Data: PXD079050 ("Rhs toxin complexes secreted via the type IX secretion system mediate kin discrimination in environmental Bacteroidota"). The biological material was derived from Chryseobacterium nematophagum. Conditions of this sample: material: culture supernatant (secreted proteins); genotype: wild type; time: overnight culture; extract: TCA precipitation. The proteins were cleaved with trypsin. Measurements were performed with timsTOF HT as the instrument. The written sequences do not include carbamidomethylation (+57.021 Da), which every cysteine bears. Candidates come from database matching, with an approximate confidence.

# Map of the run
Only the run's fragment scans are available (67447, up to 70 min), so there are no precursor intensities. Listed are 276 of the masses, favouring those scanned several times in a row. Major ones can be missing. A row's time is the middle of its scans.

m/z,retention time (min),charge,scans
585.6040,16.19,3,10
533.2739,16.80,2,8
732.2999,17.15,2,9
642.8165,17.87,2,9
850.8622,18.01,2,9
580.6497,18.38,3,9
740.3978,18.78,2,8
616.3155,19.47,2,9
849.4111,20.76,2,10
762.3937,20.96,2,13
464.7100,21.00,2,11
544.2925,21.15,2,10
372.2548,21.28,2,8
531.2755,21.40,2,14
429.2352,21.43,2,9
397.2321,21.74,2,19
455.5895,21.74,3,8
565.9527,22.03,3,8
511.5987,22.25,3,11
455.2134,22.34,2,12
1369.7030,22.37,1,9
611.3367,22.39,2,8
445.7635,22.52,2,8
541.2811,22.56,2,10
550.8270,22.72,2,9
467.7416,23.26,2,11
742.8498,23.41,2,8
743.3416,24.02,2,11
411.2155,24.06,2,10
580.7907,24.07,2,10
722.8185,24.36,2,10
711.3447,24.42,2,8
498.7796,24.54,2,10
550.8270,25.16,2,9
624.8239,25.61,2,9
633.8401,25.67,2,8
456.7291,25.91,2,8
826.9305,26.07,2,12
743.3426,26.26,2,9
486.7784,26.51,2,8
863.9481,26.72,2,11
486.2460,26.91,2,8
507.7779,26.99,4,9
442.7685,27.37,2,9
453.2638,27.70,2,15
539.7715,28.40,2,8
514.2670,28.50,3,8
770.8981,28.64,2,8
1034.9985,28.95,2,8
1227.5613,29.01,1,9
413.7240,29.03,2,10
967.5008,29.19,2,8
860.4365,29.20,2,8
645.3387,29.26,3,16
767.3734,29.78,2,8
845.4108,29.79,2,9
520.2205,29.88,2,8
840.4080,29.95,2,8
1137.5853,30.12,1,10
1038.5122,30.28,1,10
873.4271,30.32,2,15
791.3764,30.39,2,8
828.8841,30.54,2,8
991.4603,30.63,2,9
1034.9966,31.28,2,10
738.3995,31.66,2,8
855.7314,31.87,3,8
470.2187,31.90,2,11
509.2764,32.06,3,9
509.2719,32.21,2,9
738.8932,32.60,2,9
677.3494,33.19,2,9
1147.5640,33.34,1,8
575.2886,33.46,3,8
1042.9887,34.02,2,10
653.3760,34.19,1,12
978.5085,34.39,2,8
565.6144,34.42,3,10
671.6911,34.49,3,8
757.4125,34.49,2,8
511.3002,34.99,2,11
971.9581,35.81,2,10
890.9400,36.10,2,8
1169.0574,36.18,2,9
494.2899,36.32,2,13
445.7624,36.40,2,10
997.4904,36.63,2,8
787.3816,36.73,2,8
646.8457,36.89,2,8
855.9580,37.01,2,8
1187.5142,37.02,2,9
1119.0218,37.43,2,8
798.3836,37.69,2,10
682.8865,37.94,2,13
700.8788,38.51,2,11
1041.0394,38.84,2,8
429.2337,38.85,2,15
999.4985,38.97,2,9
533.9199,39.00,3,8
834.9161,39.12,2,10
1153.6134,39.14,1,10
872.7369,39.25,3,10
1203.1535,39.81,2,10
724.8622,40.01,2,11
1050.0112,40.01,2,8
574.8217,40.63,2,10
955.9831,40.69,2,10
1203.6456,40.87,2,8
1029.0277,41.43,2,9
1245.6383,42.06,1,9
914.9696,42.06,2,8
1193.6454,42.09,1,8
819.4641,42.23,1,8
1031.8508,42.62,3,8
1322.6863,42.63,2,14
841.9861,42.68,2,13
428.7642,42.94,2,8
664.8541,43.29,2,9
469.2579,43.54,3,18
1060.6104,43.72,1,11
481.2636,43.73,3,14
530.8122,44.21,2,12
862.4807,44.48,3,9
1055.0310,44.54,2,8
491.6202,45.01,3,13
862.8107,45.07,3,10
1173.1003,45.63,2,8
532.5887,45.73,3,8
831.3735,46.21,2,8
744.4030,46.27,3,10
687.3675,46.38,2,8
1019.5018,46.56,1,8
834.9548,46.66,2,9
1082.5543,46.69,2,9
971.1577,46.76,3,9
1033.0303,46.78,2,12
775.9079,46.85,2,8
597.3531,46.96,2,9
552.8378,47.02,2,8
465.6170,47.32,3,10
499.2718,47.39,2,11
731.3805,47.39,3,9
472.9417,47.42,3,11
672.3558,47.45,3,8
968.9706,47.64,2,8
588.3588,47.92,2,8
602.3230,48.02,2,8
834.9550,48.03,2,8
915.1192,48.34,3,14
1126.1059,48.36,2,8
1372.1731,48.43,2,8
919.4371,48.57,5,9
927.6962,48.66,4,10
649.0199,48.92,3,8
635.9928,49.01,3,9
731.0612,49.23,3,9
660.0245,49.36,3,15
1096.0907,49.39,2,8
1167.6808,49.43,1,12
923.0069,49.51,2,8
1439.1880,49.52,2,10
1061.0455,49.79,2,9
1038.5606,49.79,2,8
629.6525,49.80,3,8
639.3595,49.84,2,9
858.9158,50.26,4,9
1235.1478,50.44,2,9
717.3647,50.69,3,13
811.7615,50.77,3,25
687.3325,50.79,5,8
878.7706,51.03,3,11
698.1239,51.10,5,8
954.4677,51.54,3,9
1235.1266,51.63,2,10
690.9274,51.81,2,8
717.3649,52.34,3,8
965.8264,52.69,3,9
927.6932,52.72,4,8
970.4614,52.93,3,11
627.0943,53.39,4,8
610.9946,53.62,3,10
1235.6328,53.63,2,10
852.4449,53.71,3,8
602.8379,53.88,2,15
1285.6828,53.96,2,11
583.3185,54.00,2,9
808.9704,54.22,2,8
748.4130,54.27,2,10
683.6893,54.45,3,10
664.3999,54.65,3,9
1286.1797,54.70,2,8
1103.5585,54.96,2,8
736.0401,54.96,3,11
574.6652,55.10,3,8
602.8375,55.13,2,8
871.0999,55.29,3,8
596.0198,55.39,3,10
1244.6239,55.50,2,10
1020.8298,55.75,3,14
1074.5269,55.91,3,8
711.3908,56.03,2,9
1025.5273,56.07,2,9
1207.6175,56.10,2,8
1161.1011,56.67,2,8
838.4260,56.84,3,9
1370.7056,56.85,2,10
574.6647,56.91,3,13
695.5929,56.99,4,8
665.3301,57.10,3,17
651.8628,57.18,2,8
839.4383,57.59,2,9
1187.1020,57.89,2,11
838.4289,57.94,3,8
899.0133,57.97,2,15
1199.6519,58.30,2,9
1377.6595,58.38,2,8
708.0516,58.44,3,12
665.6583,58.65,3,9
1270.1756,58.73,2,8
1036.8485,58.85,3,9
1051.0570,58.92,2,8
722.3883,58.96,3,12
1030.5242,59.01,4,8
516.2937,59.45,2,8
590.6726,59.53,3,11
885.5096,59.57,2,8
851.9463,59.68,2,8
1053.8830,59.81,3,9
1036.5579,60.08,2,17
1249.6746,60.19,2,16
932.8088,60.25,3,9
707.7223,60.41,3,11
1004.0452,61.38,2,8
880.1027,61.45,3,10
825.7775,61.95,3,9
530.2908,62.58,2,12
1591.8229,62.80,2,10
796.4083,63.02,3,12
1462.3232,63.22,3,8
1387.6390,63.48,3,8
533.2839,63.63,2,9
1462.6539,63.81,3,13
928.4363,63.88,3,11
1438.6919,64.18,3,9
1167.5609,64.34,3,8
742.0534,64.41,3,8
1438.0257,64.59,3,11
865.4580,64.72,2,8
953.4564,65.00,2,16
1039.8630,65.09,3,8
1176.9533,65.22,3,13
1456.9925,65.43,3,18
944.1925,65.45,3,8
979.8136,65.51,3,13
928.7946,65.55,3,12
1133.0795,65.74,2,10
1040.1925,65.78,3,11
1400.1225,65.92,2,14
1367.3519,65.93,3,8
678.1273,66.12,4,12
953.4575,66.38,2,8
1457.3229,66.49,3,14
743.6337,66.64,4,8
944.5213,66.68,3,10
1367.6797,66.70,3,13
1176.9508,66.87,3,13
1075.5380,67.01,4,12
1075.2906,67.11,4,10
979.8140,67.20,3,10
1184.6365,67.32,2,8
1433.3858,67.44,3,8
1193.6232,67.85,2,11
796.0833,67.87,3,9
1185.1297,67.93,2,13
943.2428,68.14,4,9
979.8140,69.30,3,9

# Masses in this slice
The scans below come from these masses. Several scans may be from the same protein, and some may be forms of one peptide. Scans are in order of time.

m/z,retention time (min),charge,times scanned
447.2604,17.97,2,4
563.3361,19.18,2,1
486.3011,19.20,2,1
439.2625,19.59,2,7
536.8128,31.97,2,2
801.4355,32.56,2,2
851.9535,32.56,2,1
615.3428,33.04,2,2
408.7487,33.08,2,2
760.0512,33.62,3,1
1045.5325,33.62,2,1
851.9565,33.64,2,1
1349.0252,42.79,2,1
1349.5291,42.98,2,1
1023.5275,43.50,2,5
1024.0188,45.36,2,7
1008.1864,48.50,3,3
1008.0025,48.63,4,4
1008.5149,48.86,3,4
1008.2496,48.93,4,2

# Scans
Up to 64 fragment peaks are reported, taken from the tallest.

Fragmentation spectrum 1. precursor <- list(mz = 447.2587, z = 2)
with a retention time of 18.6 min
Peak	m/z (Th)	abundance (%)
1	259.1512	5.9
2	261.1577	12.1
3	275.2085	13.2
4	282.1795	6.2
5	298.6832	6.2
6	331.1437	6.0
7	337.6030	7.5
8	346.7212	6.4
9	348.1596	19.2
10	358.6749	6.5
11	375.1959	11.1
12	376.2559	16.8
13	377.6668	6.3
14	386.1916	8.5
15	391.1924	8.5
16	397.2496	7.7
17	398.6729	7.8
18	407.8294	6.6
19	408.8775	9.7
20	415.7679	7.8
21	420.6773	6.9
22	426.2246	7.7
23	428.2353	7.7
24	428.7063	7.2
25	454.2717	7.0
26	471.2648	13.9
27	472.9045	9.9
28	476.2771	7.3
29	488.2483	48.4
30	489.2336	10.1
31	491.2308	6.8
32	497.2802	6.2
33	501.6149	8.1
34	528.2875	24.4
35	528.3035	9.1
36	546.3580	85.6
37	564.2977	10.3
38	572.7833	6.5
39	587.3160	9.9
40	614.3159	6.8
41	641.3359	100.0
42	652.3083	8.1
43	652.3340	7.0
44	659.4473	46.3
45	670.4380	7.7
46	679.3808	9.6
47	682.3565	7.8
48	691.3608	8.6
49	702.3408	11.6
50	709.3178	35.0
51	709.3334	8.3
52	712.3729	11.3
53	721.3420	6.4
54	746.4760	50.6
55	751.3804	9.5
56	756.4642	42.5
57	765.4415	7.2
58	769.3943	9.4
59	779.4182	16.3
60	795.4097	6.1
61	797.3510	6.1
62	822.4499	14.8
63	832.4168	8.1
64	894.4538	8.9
Explained peaks:
275.2085,y2
376.2559,y3
546.3580,y5
659.4473,y6
746.4760,y7
348.1596,b3
Putative peptide: M(+15.99)SIVATKK, probability 0.95
From: GEVED domain-containing protein (D1632_15945, A0A3M7LAN5)

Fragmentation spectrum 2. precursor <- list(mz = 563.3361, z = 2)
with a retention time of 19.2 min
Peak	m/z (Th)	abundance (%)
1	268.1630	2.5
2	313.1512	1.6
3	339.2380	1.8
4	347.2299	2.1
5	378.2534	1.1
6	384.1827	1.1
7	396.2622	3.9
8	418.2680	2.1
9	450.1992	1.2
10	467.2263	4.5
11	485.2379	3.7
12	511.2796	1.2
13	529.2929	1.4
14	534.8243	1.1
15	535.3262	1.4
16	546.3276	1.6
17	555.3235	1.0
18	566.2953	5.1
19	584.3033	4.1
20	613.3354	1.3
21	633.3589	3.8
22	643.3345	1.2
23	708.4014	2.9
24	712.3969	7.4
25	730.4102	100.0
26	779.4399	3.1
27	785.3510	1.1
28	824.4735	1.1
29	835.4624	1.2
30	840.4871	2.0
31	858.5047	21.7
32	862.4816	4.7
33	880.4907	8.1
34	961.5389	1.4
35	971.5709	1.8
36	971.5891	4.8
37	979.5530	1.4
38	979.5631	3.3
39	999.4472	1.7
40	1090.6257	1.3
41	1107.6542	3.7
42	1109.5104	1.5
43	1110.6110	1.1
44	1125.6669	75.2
Explained peaks:
347.2299,y3
418.2680,y4
546.3276,y5
633.3589,y6
730.4102,y7
858.5047,y8
971.5891,y9
534.8243,y10²⁺
268.1630,b3
396.2622,b4
708.4014,b7
779.4399,b8
880.4907,b9
979.5530,b10
529.2929,y5-NH3
712.3969,y7-H2O
840.4871,y8-H2O
378.2534,b4-H2O
862.4816,b9-H2O
961.5389,b10-H2O
1125.6669,precursor
313.1512,int PSQ
339.2380,int PLK
485.2379,int PSQAT
584.3033,int PSQATV
535.3262,y10²⁺ isotope
Putative peptide: GPLKPSQATVK, probability 0.99
From: GEVED domain-containing protein (D1632_15945, A0A3M7LAN5)

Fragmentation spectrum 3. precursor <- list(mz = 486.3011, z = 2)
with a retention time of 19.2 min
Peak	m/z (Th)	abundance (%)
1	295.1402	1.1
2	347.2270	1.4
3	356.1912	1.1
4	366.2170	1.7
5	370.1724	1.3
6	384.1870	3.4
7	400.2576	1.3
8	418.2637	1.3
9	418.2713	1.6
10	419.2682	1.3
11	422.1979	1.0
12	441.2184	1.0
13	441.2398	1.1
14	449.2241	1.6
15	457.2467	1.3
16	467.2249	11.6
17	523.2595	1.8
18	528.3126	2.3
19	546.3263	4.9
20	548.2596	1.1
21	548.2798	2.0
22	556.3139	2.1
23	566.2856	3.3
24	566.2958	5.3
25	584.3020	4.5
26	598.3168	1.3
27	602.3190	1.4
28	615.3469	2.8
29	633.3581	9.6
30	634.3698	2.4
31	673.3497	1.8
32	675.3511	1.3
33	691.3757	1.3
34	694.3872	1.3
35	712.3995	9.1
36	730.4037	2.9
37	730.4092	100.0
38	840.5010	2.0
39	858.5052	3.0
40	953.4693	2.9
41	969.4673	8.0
Against scan 2, the neutral mass is about 154.07 Da lighter. The peaks in common include scan 2's y3, y4, y5, y6, y7 and y8.
Explained peaks:
347.2270,y3
418.2637,y4
546.3263,y5
633.3581,y6
730.4092,y7
858.5052,y8
400.2576,y4-H2O
528.3126,y5-H2O
615.3469,y6-H2O
712.3995,y7-H2O
840.5010,y8-H2O
384.1870,int PSQA
584.3020,int PSQATV
Putative peptide: LKPSQATVK, probability 0.99
From: GEVED domain-containing protein (D1632_15945, A0A3M7LAN5)

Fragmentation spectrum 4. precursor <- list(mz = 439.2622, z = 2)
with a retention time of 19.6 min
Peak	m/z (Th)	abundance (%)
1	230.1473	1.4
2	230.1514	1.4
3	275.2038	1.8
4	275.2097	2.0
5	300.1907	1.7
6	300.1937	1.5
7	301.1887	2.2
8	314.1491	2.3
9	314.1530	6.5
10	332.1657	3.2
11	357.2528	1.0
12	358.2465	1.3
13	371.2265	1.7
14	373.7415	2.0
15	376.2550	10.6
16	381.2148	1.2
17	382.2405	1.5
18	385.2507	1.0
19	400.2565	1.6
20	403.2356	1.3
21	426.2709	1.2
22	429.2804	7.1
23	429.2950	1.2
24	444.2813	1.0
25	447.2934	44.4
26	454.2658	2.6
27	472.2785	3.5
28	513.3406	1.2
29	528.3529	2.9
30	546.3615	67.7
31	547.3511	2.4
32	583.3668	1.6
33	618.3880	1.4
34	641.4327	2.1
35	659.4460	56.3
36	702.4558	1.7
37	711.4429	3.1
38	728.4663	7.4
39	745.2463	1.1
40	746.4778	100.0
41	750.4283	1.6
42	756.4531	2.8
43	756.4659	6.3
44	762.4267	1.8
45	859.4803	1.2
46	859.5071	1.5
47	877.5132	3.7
Compared with scan 1, the neutral mass is about 15.99 Da lighter. The peaks in common include that scan's y2, y3, y5, y6 and y7. Shifted by that mass: scan 1's b3 to 332.1657.
Explained peaks:
275.2097,y2
376.2550,y3
447.2934,y4
546.3615,y5
659.4460,y6
746.4778,y7
373.7415,y7²⁺
332.1657,b3
358.2465,y3-H2O
429.2804,y4-H2O
528.3529,y5-H2O
641.4327,y6-H2O
728.4663,y7-H2O
314.1530,b3-H2O
877.5132,precursor
230.1514,int TK
300.1907,int SIV
301.1887,int ATK
371.2265,int SIVA
400.2565,int VATK
Putative peptide: MSIVATKK, probability 0.99
From: GEVED domain-containing protein (D1632_15945, A0A3M7LAN5)

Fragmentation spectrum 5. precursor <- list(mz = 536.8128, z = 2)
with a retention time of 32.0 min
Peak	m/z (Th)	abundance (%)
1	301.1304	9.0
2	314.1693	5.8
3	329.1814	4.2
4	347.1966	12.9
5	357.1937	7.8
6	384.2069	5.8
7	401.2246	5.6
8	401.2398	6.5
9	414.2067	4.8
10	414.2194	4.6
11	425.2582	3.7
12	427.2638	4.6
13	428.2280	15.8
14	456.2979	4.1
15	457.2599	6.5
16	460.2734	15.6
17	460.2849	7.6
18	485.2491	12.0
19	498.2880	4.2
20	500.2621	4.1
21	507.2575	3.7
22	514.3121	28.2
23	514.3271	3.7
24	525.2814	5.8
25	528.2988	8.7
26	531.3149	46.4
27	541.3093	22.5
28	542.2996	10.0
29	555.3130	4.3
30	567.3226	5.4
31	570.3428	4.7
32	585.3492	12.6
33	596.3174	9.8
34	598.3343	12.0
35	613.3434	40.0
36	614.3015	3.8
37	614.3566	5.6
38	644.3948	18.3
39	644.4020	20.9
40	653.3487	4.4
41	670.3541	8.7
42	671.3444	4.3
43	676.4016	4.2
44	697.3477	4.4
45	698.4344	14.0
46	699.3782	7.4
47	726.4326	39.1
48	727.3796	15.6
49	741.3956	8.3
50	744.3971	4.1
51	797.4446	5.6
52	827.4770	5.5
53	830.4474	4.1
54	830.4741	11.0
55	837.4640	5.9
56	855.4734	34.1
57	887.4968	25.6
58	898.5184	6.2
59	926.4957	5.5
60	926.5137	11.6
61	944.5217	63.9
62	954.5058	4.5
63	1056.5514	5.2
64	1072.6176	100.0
Explained peaks:
347.1966,y3
460.2734,y4
531.3149,y5
644.3948,y6
830.4741,y7
887.4968,y8
944.5217,y9
542.2996,b5
613.3434,b6
726.4326,b7
855.4734,b8
926.5137,b9
329.1814,y3-H2O
525.2814,b5-NH3
596.3174,b6-NH3
837.4640,b8-H2O
514.3121,a5
585.3492,a6
698.4344,a7
827.4770,a8
898.5184,a9
528.2988,precursor-NH3²⁺
1072.6176,precursor
301.1304,int GGW
314.1693,int ALE
357.1937,int GWI
428.2280,int GWIA
Putative peptide: KGGWIALEAK, probability 0.99
From: GEVED domain-containing protein (D1632_15945, A0A3M7LAN5)

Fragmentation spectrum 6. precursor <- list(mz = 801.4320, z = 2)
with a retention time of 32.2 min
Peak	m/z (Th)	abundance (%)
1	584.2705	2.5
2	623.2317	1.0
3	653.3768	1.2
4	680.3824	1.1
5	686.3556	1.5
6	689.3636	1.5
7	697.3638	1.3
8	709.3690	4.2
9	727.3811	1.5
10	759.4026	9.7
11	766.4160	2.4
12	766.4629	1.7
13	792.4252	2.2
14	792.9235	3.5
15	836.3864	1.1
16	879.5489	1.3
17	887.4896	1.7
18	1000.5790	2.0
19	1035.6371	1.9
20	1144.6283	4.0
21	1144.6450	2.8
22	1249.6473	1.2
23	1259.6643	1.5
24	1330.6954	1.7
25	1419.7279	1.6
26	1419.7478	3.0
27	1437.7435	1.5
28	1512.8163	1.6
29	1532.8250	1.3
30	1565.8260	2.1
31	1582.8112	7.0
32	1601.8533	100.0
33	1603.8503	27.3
Explained peaks:
759.4026,y7
887.4896,y8
1000.5790,y9
1144.6283,y11
1259.6643,y12
1330.6954,y13
709.3690,y14²⁺
1512.8163,y15-H2O
584.2705,b7-H2O
697.3638,b8-H2O
1437.7435,b15-H2O
792.4252,precursor-H2O²⁺
792.9235,precursor-NH3²⁺
1601.8533,precursor
Putative peptide: ALSADGSLKPNQTTAK, probability 0.90
From: GEVED domain-containing protein (D1632_15945, A0A3M7LAN5)

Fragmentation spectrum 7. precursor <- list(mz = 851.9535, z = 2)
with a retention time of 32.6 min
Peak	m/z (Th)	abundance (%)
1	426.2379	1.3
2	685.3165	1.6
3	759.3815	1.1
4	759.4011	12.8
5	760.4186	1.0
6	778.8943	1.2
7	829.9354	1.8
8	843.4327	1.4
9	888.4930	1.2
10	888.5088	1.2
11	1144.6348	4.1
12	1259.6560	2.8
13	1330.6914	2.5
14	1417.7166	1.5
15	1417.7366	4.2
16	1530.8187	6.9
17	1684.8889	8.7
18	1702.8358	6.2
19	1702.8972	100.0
Relative to scan 6, the neutral mass is about 101.04 Da heavier. Shared peaks include that scan's y7, y11, y12 and y13.
Explained peaks:
759.4011,y7
1144.6348,y11
1259.6560,y12
1330.6914,y13
1417.7366,y14
1530.8187,y15
778.8943,b16²⁺
426.2379,b5-H2O
685.3165,b8-H2O
843.4327,precursor-NH3²⁺
1702.8972,precursor
Putative peptide: TALSADGSLKPNQTTAK, probability 0.90
From: GEVED domain-containing protein (D1632_15945, A0A3M7LAN5)

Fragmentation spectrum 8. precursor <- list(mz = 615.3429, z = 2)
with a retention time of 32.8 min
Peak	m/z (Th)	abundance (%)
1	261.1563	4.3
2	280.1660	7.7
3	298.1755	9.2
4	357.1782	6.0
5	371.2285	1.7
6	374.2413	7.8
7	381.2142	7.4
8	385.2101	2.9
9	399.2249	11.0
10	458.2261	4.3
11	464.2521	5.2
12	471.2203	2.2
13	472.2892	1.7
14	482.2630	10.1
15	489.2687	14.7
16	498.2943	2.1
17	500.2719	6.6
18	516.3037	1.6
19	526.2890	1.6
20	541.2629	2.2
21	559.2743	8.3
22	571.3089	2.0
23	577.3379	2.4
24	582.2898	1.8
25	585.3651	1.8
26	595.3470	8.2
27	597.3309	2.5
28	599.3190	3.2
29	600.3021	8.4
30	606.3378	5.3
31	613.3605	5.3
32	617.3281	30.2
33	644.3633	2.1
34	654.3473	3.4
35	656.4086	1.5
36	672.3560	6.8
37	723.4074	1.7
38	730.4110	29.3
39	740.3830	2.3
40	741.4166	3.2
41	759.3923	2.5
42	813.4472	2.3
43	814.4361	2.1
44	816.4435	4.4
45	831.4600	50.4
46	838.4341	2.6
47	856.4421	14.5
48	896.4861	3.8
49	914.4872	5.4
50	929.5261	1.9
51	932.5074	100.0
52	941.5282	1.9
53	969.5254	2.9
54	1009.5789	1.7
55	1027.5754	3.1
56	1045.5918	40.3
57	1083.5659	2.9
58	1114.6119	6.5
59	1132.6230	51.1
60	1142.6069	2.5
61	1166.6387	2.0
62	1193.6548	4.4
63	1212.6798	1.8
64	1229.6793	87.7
Explained peaks:
261.1563,y2
374.2413,y3
489.2687,y4
617.3281,y5
730.4110,y6
831.4600,y7
932.5074,y8
1045.5918,y9
1132.6230,y10
298.1755,b3
399.2249,b4
500.2719,b5
613.3605,b6
741.4166,b7
856.4421,b8
969.5254,b9
1083.5659,b10
599.3190,y5-H2O
600.3021,y5-NH3
813.4472,y7-H2O
814.4361,y7-NH3
1027.5754,y9-H2O
1114.6119,y10-H2O
280.1660,b3-H2O
381.2142,b4-H2O
482.2630,b5-H2O
595.3470,b6-H2O
723.4074,b7-H2O
838.4341,b8-H2O
371.2285,a4
585.3651,a6
941.5282,a9
606.3378,precursor-H2O²⁺
1229.6793,precursor
357.1782,int IQD
458.2261,int TIQD
471.2203,int QDIN
Putative peptide: PSITTIQDINK, probability 0.99
From: GEVED domain-containing protein (D1632_15945, A0A3M7LAN5)

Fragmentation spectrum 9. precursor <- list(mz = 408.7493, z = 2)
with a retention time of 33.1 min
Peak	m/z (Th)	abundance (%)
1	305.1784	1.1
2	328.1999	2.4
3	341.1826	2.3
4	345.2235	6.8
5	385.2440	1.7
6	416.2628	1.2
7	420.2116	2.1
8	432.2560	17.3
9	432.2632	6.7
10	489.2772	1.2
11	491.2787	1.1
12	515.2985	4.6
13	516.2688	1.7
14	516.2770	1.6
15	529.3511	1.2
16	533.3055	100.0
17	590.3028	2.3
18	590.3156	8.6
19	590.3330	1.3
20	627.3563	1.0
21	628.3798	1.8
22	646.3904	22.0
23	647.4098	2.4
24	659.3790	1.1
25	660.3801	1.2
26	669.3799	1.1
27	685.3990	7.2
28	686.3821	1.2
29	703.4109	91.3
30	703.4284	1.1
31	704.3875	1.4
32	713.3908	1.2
Explained peaks:
345.2235,y3
432.2560,y4
533.3055,y5
646.3904,y6
703.4109,y7
385.2440,b4
328.1999,y3-NH3
515.2985,y5-H2O
516.2770,y5-NH3
628.3798,y6-H2O
685.3990,y7-H2O
686.3821,y7-NH3
Putative peptide: LGITSLGR, probability 0.99
From: GEVED domain-containing protein (D1632_15945, A0A3M7LAN5)

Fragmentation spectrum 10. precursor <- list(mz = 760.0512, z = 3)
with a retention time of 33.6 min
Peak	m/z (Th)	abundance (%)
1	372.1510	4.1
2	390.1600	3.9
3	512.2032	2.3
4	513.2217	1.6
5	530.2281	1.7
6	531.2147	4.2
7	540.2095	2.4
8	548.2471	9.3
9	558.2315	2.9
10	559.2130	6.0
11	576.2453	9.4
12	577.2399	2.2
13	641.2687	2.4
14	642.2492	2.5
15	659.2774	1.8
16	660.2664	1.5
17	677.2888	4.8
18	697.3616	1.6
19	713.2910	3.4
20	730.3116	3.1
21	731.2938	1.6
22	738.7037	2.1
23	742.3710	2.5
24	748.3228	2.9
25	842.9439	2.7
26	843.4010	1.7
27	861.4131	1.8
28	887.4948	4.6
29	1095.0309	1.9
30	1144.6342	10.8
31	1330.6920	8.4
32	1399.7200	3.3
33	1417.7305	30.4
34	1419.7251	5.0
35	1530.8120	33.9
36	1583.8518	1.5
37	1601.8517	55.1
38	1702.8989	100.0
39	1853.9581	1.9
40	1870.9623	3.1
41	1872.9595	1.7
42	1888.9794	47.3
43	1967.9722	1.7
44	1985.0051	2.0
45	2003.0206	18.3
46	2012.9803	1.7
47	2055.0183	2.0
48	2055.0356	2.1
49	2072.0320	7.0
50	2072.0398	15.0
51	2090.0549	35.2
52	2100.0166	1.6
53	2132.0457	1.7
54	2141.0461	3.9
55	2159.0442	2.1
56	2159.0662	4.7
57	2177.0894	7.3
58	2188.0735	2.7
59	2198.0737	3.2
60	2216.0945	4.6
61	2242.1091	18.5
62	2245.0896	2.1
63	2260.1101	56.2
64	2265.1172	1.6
Against scan 7, this peptide measures about 575.24 Da heavier. Shared peaks include scan 7's y11, y13, y14 and y15.
Explained peaks:
887.4948,y8
1144.6342,y11
1330.6920,y13
1417.7305,y14
1530.8120,y15
1601.8517,y16
1702.8989,y17
1888.9794,y18
2003.0206,y19
2090.0549,y20
2177.0894,y21
390.1600,b4
576.2453,b5
677.2888,b6
748.3228,b7
861.4131,b8
2132.0457,b21
742.3710,y7-NH3
1399.7200,y14-H2O
1583.8518,y16-H2O
842.9439,y17-H2O²⁺
1870.9623,y18-H2O
1985.0051,y19-H2O
2072.0398,y20-H2O
2159.0662,y21-H2O
372.1510,b4-H2O
558.2315,b5-H2O
559.2130,b5-NH3
659.2774,b6-H2O
660.2664,b6-NH3
730.3116,b7-H2O
731.2938,b7-NH3
843.4010,b8-H2O
548.2471,a5
Putative peptide: TSSNWTALSADGSLKPNQTTAK, probability 0.99
From: GEVED domain-containing protein (D1632_15945, A0A3M7LAN5)

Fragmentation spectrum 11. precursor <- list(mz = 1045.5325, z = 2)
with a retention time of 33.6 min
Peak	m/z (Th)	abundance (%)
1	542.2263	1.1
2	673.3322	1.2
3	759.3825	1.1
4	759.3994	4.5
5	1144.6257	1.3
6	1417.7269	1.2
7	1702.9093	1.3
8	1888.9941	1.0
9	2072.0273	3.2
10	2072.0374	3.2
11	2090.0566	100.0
Compared with scan 10, the neutral mass is about 188.08 Da lighter. Shared peaks include scan 10's y11, y14, y17 and y18. Shifted by that mass: that scan's b8 to 673.3322 (b6 here).
Explained peaks:
759.3994,y7
1144.6257,y11
1417.7269,y14
1702.9093,y17
1888.9941,y18
673.3322,b6
542.2263,b5-H2O
2090.0566,precursor
Putative peptide: SNWTALSADGSLKPNQTTAK, probability 0.90
From: GEVED domain-containing protein (D1632_15945, A0A3M7LAN5)

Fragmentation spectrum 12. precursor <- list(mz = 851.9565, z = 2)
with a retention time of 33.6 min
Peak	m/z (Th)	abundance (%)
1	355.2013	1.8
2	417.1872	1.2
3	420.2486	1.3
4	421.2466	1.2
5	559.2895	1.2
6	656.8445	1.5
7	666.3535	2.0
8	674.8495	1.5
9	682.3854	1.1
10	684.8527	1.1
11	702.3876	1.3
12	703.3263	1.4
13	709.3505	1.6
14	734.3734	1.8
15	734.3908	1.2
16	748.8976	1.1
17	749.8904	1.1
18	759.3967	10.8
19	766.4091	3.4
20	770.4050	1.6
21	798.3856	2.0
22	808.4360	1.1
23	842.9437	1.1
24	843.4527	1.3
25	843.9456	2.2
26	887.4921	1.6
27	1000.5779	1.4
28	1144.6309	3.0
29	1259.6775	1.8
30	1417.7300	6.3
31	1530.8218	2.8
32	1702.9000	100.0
Same precursor as scan 7. Shared peaks include that scan's y7, y11, y12, y14 and y15.
Explained peaks:
420.2486,y4
759.3967,y7
887.4921,y8
1000.5779,y9
1144.6309,y11
1259.6775,y12
1417.7300,y14
1530.8218,y15
703.3263,b8
656.8445,y13-H2O²⁺
355.2013,b4-H2O
798.3856,b9-H2O
734.3734,b15-H2O²⁺
842.9437,precursor-H2O²⁺
843.4527,precursor-NH3²⁺
1702.9000,precursor
Putative peptide: TALSADGSLKPNQTTAK, probability 0.99
From: GEVED domain-containing protein (D1632_15945, A0A3M7LAN5)

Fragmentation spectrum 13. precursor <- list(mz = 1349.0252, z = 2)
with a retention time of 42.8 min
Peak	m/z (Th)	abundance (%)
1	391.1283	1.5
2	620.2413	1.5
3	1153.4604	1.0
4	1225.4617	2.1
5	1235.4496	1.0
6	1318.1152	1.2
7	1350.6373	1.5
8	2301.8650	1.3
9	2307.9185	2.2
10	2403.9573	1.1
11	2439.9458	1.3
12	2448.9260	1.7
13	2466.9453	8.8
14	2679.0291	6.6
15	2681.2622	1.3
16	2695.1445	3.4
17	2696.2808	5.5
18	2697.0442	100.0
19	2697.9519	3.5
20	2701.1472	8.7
Explained peaks:
391.1283,y3
620.2413,y5
2301.8650,y20
2466.9453,b21
2448.9260,b21-H2O
1225.4617,b21-NH3²⁺
2697.0442,precursor
Putative peptide: MYTSTDGGTTFAWHCMETQTCPD, probability 0.60; anything else, probability 0.40
From: GEVED domain-containing protein (D1632_15945, A0A3M7LAN5), if the peptide is right

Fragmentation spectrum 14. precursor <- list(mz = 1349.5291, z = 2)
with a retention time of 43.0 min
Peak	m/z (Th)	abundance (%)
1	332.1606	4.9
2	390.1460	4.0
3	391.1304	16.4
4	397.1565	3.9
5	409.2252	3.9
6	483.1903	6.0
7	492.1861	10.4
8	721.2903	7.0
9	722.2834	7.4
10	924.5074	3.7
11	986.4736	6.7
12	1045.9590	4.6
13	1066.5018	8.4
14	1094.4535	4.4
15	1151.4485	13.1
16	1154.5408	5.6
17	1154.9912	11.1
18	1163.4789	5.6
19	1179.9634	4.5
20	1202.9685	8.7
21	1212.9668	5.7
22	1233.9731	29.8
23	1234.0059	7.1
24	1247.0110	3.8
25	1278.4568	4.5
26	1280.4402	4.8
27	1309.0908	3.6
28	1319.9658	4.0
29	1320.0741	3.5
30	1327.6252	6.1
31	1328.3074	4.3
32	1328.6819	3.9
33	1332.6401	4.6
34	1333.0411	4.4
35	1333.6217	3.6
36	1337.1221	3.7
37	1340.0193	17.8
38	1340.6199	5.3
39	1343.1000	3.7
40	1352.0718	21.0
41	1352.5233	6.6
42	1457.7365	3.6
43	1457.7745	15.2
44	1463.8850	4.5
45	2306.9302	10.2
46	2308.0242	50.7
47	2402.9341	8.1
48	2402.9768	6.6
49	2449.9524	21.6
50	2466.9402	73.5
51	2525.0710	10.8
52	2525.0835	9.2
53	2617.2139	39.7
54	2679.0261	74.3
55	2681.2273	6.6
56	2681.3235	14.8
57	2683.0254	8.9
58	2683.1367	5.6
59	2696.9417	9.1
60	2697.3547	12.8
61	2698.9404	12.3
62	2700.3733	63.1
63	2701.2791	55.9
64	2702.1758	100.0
Explained peaks:
391.1304,y3
721.2903,y6
1278.4568,y10
1151.4485,y20²⁺
2402.9341,y21
483.1903,b4
2306.9302,b20
2466.9402,b21
1233.9731,b21²⁺
1094.4535,b19-H2O²⁺
2449.9524,b21-NH3
1340.0193,precursor-H2O²⁺
390.1460,int QTC
Putative peptide: MYTSTDGGTTFAWHCMETQTCPD via the M+1 peak, probability 0.60; anything else, probability 0.40
From: GEVED domain-containing protein (D1632_15945, A0A3M7LAN5), if the peptide is right

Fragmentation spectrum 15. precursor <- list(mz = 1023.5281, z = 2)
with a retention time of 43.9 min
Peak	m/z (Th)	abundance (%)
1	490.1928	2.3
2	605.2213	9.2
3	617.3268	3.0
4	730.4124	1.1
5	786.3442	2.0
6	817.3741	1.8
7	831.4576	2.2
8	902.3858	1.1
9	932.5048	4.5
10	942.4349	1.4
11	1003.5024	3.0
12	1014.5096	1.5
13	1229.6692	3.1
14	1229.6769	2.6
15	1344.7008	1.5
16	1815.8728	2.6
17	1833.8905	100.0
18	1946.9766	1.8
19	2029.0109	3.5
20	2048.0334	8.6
Against scan 8, the neutral mass is about 816.37 Da heavier. Shared peaks include scan 8's y5, y6, y7 and y8.
Explained peaks:
617.3268,y5
730.4124,y6
831.4576,y7
932.5048,y8
1229.6769,y11
1344.7008,y12
1833.8905,y16
1946.9766,y17
817.3741,b7
1815.8728,y16-H2O
490.1928,int PYND
605.2213,int PYNDD
Putative peptide: VIPYNDDPSITTIQDINK, probability 0.90
From: GEVED domain-containing protein (D1632_15945, A0A3M7LAN5)

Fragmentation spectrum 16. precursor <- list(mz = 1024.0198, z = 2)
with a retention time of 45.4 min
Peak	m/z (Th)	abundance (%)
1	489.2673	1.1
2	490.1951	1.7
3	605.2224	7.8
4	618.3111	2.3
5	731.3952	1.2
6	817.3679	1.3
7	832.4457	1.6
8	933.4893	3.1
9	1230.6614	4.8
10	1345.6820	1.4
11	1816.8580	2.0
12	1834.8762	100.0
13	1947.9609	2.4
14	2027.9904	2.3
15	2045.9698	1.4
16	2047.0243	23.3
Relative to scan 15, this peptide measures about 0.98 Da heavier. The peaks in common include scan 15's b7. Shifted by that mass: scan 15's y5 to 618.3111, y6 to 731.3952, y7 to 832.4457, y8 to 933.4893, y11 to 1230.6614.
Explained peaks:
489.2673,y4
618.3111,y5
731.3952,y6
832.4457,y7
933.4893,y8
1230.6614,y11
1345.6820,y12
1834.8762,y16
1947.9609,y17
817.3679,b7
1816.8580,y16-H2O
2047.0243,precursor
490.1951,int PYND
605.2224,int PYNDD
Putative peptide: VIPYNDDPSITTIQ(+0.98)DINK, probability 0.95
From: GEVED domain-containing protein (D1632_15945, A0A3M7LAN5)

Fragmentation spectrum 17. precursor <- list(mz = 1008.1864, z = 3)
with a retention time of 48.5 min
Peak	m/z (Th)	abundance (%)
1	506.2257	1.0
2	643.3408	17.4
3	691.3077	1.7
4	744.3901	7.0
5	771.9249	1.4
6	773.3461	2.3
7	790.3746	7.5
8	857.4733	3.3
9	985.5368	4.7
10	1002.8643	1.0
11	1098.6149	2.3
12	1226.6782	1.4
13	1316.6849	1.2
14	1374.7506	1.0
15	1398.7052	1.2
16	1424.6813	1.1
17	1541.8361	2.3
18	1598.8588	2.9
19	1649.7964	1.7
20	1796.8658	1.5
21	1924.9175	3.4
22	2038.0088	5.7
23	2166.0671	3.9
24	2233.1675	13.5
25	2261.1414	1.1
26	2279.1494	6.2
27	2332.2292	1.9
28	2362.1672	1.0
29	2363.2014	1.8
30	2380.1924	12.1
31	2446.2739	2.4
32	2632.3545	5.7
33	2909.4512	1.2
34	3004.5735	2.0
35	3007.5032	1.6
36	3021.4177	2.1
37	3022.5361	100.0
Explained peaks:
643.3408,y6
744.3901,y7
857.4733,y8
985.5368,y9
1098.6149,y10
1226.6782,y11
1541.8361,y14
1598.8588,y15
2233.1675,y21
2332.2292,y22
2446.2739,y23
2632.3545,y25
1316.6849,y25²⁺
2909.4512,y27
506.2257,b4
691.3077,b6
790.3746,b7
1424.6813,b13
1649.7964,b16
1796.8658,b17
1924.9175,b18
2038.0088,b19
2166.0671,b20
2279.1494,b21
2380.1924,b22
773.3461,b7-NH3
2261.1414,b21-H2O
3022.5361,precursor
Putative peptide: INYDANVPTDHLAGPAFQIQITPPSTNK, probability 0.99
From: GEVED domain-containing protein (D1632_15945, A0A3M7LAN5)

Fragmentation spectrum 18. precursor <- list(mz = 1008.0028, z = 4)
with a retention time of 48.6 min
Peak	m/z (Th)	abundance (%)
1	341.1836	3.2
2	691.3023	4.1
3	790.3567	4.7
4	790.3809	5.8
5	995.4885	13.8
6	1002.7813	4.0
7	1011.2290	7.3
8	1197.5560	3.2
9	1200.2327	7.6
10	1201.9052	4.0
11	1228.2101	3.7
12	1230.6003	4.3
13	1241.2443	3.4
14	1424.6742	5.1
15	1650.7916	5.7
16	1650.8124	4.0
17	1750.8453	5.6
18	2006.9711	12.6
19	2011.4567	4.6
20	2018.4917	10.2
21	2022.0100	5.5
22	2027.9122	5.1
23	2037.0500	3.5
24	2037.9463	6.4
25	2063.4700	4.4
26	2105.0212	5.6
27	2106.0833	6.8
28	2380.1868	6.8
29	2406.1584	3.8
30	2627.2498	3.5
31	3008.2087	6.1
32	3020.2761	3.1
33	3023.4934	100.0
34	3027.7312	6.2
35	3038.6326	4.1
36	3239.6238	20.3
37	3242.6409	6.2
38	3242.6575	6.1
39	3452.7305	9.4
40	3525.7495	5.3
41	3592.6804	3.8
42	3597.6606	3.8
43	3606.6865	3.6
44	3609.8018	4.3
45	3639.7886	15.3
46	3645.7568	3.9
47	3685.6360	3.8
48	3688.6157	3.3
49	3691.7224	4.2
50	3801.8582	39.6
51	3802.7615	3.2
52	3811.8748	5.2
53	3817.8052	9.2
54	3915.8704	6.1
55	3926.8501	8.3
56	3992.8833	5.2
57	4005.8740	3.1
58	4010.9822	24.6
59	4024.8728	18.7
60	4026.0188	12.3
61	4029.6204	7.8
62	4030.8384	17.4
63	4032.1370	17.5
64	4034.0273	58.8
Against scan 17, the neutral mass is about 1006.44 Da heavier. Recurring here: that scan's b6, b7, b13 and b22. Shifted by that mass: scan 17's y7 to 1750.8453 (y16 here), y21 to 3239.6238 (y30 here), y23 to 3452.7305 (y32 here), y27 to 3915.8704 (y36 here).
Explained peaks:
1750.8453,y16
3239.6238,y30
3452.7305,y32
3801.8582,y35
3915.8704,y36
691.3023,b6
790.3809,b7
1424.6742,b13
2380.1868,b22
3023.4934,y28-H2O
1230.6003,b23-NH3²⁺
3645.7568,b34-NH3
Putative peptide: INYDANVPTDHLAGPAFQIQITPPSTNKEGNAWTYGK, probability 0.60; anything else, probability 0.40
From: GEVED domain-containing protein (D1632_15945, A0A3M7LAN5), if the peptide is right

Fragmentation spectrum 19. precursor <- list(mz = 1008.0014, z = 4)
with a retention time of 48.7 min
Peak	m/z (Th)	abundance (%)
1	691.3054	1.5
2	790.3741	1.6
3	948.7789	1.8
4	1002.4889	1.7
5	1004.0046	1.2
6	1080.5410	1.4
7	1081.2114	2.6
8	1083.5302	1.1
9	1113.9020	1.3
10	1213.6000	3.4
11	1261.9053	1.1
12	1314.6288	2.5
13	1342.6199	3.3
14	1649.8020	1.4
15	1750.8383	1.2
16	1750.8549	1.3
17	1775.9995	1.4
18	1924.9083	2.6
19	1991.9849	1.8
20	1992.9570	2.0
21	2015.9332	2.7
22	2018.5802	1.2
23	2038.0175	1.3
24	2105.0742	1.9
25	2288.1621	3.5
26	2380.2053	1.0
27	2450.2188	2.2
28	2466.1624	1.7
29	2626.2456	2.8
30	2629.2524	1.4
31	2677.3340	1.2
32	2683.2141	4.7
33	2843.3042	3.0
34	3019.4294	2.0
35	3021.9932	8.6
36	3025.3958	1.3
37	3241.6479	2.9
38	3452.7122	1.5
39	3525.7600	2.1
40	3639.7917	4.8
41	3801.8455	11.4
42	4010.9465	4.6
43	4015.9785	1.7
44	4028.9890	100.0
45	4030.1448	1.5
Relative to scan 17, the neutral mass is about 1006.44 Da heavier. The peaks in common include that scan's b6, b7, b16, b18, b19 and b22. Shifted by that mass: that scan's y7 to 1750.8383 (y16 here), y9 to 1991.9849 (y18 here), y10 to 2105.0742 (y19 here), y23 to 3452.7122 (y32 here).
Explained peaks:
1750.8383,y16
1991.9849,y18
2105.0742,y19
1080.5410,y30³⁺
3452.7122,y32
1213.6000,y34³⁺
3801.8455,y35
691.3054,b6
790.3741,b7
1649.8020,b16
1924.9083,b18
2038.0175,b19
1083.5302,b20²⁺
2380.2053,b22
4028.9890,precursor
Putative peptide: INYDANVPTDHLAGPAFQIQITPPSTNKEGNAWTYGK, probability 0.90
From: GEVED domain-containing protein (D1632_15945, A0A3M7LAN5)

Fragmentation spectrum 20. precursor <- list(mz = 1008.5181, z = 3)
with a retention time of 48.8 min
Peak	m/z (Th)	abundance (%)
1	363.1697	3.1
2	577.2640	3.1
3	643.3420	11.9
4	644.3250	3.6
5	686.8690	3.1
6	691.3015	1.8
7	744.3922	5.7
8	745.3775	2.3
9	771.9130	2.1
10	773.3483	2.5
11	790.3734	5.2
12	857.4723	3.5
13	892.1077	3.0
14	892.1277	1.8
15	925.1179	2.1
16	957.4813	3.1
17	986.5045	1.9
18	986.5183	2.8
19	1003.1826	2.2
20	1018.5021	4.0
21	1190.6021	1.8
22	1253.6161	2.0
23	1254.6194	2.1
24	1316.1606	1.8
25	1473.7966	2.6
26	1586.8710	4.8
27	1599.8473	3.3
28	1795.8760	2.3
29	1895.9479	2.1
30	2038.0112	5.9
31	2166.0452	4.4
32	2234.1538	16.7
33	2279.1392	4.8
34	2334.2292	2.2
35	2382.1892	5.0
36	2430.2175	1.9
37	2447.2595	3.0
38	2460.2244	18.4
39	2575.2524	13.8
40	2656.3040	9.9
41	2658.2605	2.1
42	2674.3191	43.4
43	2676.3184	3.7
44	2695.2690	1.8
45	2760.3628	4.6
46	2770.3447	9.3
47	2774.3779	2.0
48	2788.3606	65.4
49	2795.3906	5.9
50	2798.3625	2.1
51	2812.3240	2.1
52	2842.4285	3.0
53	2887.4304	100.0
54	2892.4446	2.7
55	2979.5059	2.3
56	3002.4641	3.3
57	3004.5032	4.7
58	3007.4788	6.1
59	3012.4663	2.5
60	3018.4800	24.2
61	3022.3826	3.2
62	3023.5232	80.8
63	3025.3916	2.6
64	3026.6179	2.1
Explained peaks:
643.3420,y6
744.3922,y7
857.4723,y8
986.5183,y9
771.9130,y14²⁺
1599.8473,y15
2234.1538,y21
2447.2595,y23
577.2640,b5
691.3015,b6
790.3734,b7
2038.0112,b19
2575.2524,b24
2430.2175,y23-NH3
2892.4446,y27-H2O
773.3483,b7-NH3
2460.2244,b23-H2O
3023.5232,precursor
Putative peptide: INYDANVPTDHLAGPAFQIQ(+0.98)ITPPSTNK, probability 0.45; anything else, probability 0.55
From: GEVED domain-containing protein (D1632_15945, A0A3M7LAN5), if the peptide is right

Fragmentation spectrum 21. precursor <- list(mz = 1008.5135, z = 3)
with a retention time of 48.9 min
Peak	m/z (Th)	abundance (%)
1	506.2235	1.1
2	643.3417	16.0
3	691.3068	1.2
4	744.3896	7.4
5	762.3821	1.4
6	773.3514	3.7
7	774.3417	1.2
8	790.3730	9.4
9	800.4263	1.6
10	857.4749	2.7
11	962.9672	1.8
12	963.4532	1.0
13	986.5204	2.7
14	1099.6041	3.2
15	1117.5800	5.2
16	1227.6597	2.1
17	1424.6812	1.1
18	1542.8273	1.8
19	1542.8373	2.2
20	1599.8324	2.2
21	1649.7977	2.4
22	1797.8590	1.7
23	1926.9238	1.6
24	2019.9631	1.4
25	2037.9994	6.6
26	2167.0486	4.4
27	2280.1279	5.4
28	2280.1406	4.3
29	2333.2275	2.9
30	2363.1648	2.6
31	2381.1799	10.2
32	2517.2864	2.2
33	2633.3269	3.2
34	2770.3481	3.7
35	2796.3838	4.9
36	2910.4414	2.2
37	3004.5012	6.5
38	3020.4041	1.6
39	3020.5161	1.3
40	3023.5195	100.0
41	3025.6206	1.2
Compared with scan 17, this peptide measures about 0.98 Da heavier. Shared peaks include that scan's b6, b7, b13, b16, b19, y6, y7 and y8. Shifted by that mass: scan 17's b20 to 2167.0486, b21 to 2280.1279, b22 to 2381.1799, y9 to 986.5204, y10 to 1099.6041.
Explained peaks:
643.3417,y6
744.3896,y7
857.4749,y8
986.5204,y9
1099.6041,y10
1227.6597,y11
1542.8273,y14
1599.8324,y15
800.4263,y15²⁺
1117.5800,y21²⁺
2333.2275,y22
2633.3269,y25
2796.3838,y26
2910.4414,y27
506.2235,b4
691.3068,b6
790.3730,b7
1424.6812,b13
1649.7977,b16
962.9672,b18²⁺
2037.9994,b19
2167.0486,b20
2280.1279,b21
2381.1799,b22
773.3514,b7-NH3
2363.1648,b22-H2O
762.3821,a7
3023.5195,precursor
Putative peptide: INYDANVPTDHLAGPAFQIQ(+0.98)ITPPSTNK, probability 0.99
From: GEVED domain-containing protein (D1632_15945, A0A3M7LAN5)

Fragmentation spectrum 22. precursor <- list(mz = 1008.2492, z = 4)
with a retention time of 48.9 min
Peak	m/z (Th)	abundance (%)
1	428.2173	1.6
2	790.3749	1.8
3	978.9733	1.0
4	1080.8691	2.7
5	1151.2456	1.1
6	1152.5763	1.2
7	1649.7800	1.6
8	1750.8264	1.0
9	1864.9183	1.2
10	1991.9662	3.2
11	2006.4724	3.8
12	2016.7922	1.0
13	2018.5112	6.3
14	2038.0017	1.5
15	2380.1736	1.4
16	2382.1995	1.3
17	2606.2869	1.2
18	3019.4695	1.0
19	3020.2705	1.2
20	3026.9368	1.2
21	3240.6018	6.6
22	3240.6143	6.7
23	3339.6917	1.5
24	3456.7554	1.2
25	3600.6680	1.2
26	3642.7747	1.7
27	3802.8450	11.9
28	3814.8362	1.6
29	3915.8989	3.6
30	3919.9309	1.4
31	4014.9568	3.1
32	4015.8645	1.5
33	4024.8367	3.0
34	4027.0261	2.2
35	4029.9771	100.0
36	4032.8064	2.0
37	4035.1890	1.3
Explained peaks:
1750.8264,y16
1991.9662,y18
790.3749,b7
1649.7800,b16
2038.0017,b19
2380.1736,b22
Putative peptide: INYDANVPTDHLAGPAFQIQITPPSTNKEGNAWTYGK via the M+1 peak, probability 0.15; INYDANVPTDHLAGPAFQIQ(+0.98)ITPPSTNKEGNAWTYGK, probability 0.15; INYDANVPTDHLAGPAFQIQITPPSTNKEGN(+0.98)AWTYGK, probability 0.10; INYDANVPTDHLAGPAFQIQITPPSTN(+0.98)KEGNAWTYGK, probability 0.10; anything else, probability 0.50
From: GEVED domain-containing protein (D1632_15945, A0A3M7LAN5), if the peptide is right

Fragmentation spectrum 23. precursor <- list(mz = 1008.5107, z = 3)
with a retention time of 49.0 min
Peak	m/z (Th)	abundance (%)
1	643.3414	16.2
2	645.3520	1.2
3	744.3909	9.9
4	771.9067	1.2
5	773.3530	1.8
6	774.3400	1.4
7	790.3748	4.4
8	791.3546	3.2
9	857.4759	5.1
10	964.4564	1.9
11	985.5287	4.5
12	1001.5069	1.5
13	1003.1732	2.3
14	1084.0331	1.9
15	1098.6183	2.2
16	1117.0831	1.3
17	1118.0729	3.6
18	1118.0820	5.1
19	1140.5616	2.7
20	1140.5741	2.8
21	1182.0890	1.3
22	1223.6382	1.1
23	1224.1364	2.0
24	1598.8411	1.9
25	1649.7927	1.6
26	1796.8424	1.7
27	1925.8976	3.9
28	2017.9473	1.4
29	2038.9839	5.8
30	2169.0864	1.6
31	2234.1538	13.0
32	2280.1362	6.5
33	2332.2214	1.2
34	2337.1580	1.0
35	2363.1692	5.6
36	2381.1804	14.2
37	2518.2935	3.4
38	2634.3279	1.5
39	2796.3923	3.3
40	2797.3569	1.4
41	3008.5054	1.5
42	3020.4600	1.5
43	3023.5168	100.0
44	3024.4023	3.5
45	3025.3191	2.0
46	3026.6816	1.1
Same precursor as scan 21 and at about the same time. A modification may sit on another residue here, which would move the fragments between the two sites. Recurring here: scan 21's b7, b16, b21, b22, y6, y7, y8 and y26.
Explained peaks:
643.3414,y6
744.3909,y7
857.4759,y8
985.5287,y9
1098.6183,y10
771.9067,y14²⁺
2234.1538,y21
1224.1364,y23²⁺
2518.2935,y24
2796.3923,y26
790.3748,b7
1649.7927,b16
1925.8976,b18
2038.9839,b19
1084.0331,b20²⁺
2280.1362,b21
1140.5741,b21²⁺
2381.1804,b22
773.3530,b7-NH3
2363.1692,b22-H2O
1182.0890,b22-H2O²⁺
3023.5168,precursor
Putative peptide: INYDANVPTDHLAGPAFQ(+0.98)IQITPPSTNK, probability 0.50; INYDAN(+0.98)VPTDHLAGPAFQIQITPPSTNK, probability 0.30; IN(+0.98)YDANVPTDHLAGPAFQIQITPPSTNK, probability 0.05; anything else, probability 0.15
From: GEVED domain-containing protein (D1632_15945, A0A3M7LAN5)

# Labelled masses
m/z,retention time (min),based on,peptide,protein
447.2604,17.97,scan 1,M(+15.99)SIVATKK,GEVED domain-containing protein (A0A3M7LAN5)
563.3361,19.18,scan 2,GPLKPSQATVK,GEVED domain-containing protein (A0A3M7LAN5)
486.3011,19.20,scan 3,LKPSQATVK,GEVED domain-containing protein (A0A3M7LAN5)
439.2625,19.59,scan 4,MSIVATKK,GEVED domain-containing protein (A0A3M7LAN5)
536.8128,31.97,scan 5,KGGWIALEAK,GEVED domain-containing protein (A0A3M7LAN5)
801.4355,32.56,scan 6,ALSADGSLKPNQTTAK,GEVED domain-containing protein (A0A3M7LAN5)
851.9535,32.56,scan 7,TALSADGSLKPNQTTAK,GEVED domain-containing protein (A0A3M7LAN5)
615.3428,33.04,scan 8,PSITTIQDINK,GEVED domain-containing protein (A0A3M7LAN5)
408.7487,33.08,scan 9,LGITSLGR,GEVED domain-containing protein (A0A3M7LAN5)
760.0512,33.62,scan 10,TSSNWTALSADGSLKPNQTTAK,GEVED domain-containing protein (A0A3M7LAN5)
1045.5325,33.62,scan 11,SNWTALSADGSLKPNQTTAK,GEVED domain-containing protein (A0A3M7LAN5)
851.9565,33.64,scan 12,TALSADGSLKPNQTTAK,GEVED domain-containing protein (A0A3M7LAN5)
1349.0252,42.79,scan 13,MYTSTDGGTTFAWHCMETQTCPD (uncertain),"GEVED domain-containing protein (A0A3M7LAN5), if the peptide is right"
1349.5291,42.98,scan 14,MYTSTDGGTTFAWHCMETQTCPD via the M+1 peak (uncertain),"GEVED domain-containing protein (A0A3M7LAN5), if the peptide is right"
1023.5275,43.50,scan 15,VIPYNDDPSITTIQDINK,GEVED domain-containing protein (A0A3M7LAN5)
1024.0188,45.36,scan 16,VIPYNDDPSITTIQ(+0.98)DINK,GEVED domain-containing protein (A0A3M7LAN5)
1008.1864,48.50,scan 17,INYDANVPTDHLAGPAFQIQITPPSTNK,GEVED domain-containing protein (A0A3M7LAN5)
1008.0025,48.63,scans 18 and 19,INYDANVPTDHLAGPAFQIQITPPSTNKEGNAWTYGK,GEVED domain-containing protein (A0A3M7LAN5)
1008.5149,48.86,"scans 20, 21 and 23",INYDANVPTDHLAGPAFQIQ(+0.98)ITPPSTNK,GEVED domain-containing protein (A0A3M7LAN5)
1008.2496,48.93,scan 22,INYDANVPTDHLAGPAFQIQITPPSTNKEGNAWTYGK via the M+1 peak (only a guess),"GEVED domain-containing protein (A0A3M7LAN5), if the peptide is right"

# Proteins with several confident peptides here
- Scans 1, 2, 3, 4, 5, 6, 7, 8, 9, 10, 11, 12, 15, 16, 17, 19, 21 and 23: 13 peptides of GEVED domain-containing protein (D1632_15945, A0A3M7LAN5). These scans cover residues 1900-1907, 1951-1968, 2226-2262, 2350-2360, 2695-2716, 2916-2923 and 2937-2946 of its 3014 residues. Scans 13, 14, 18, 20 and 22 may belong here too.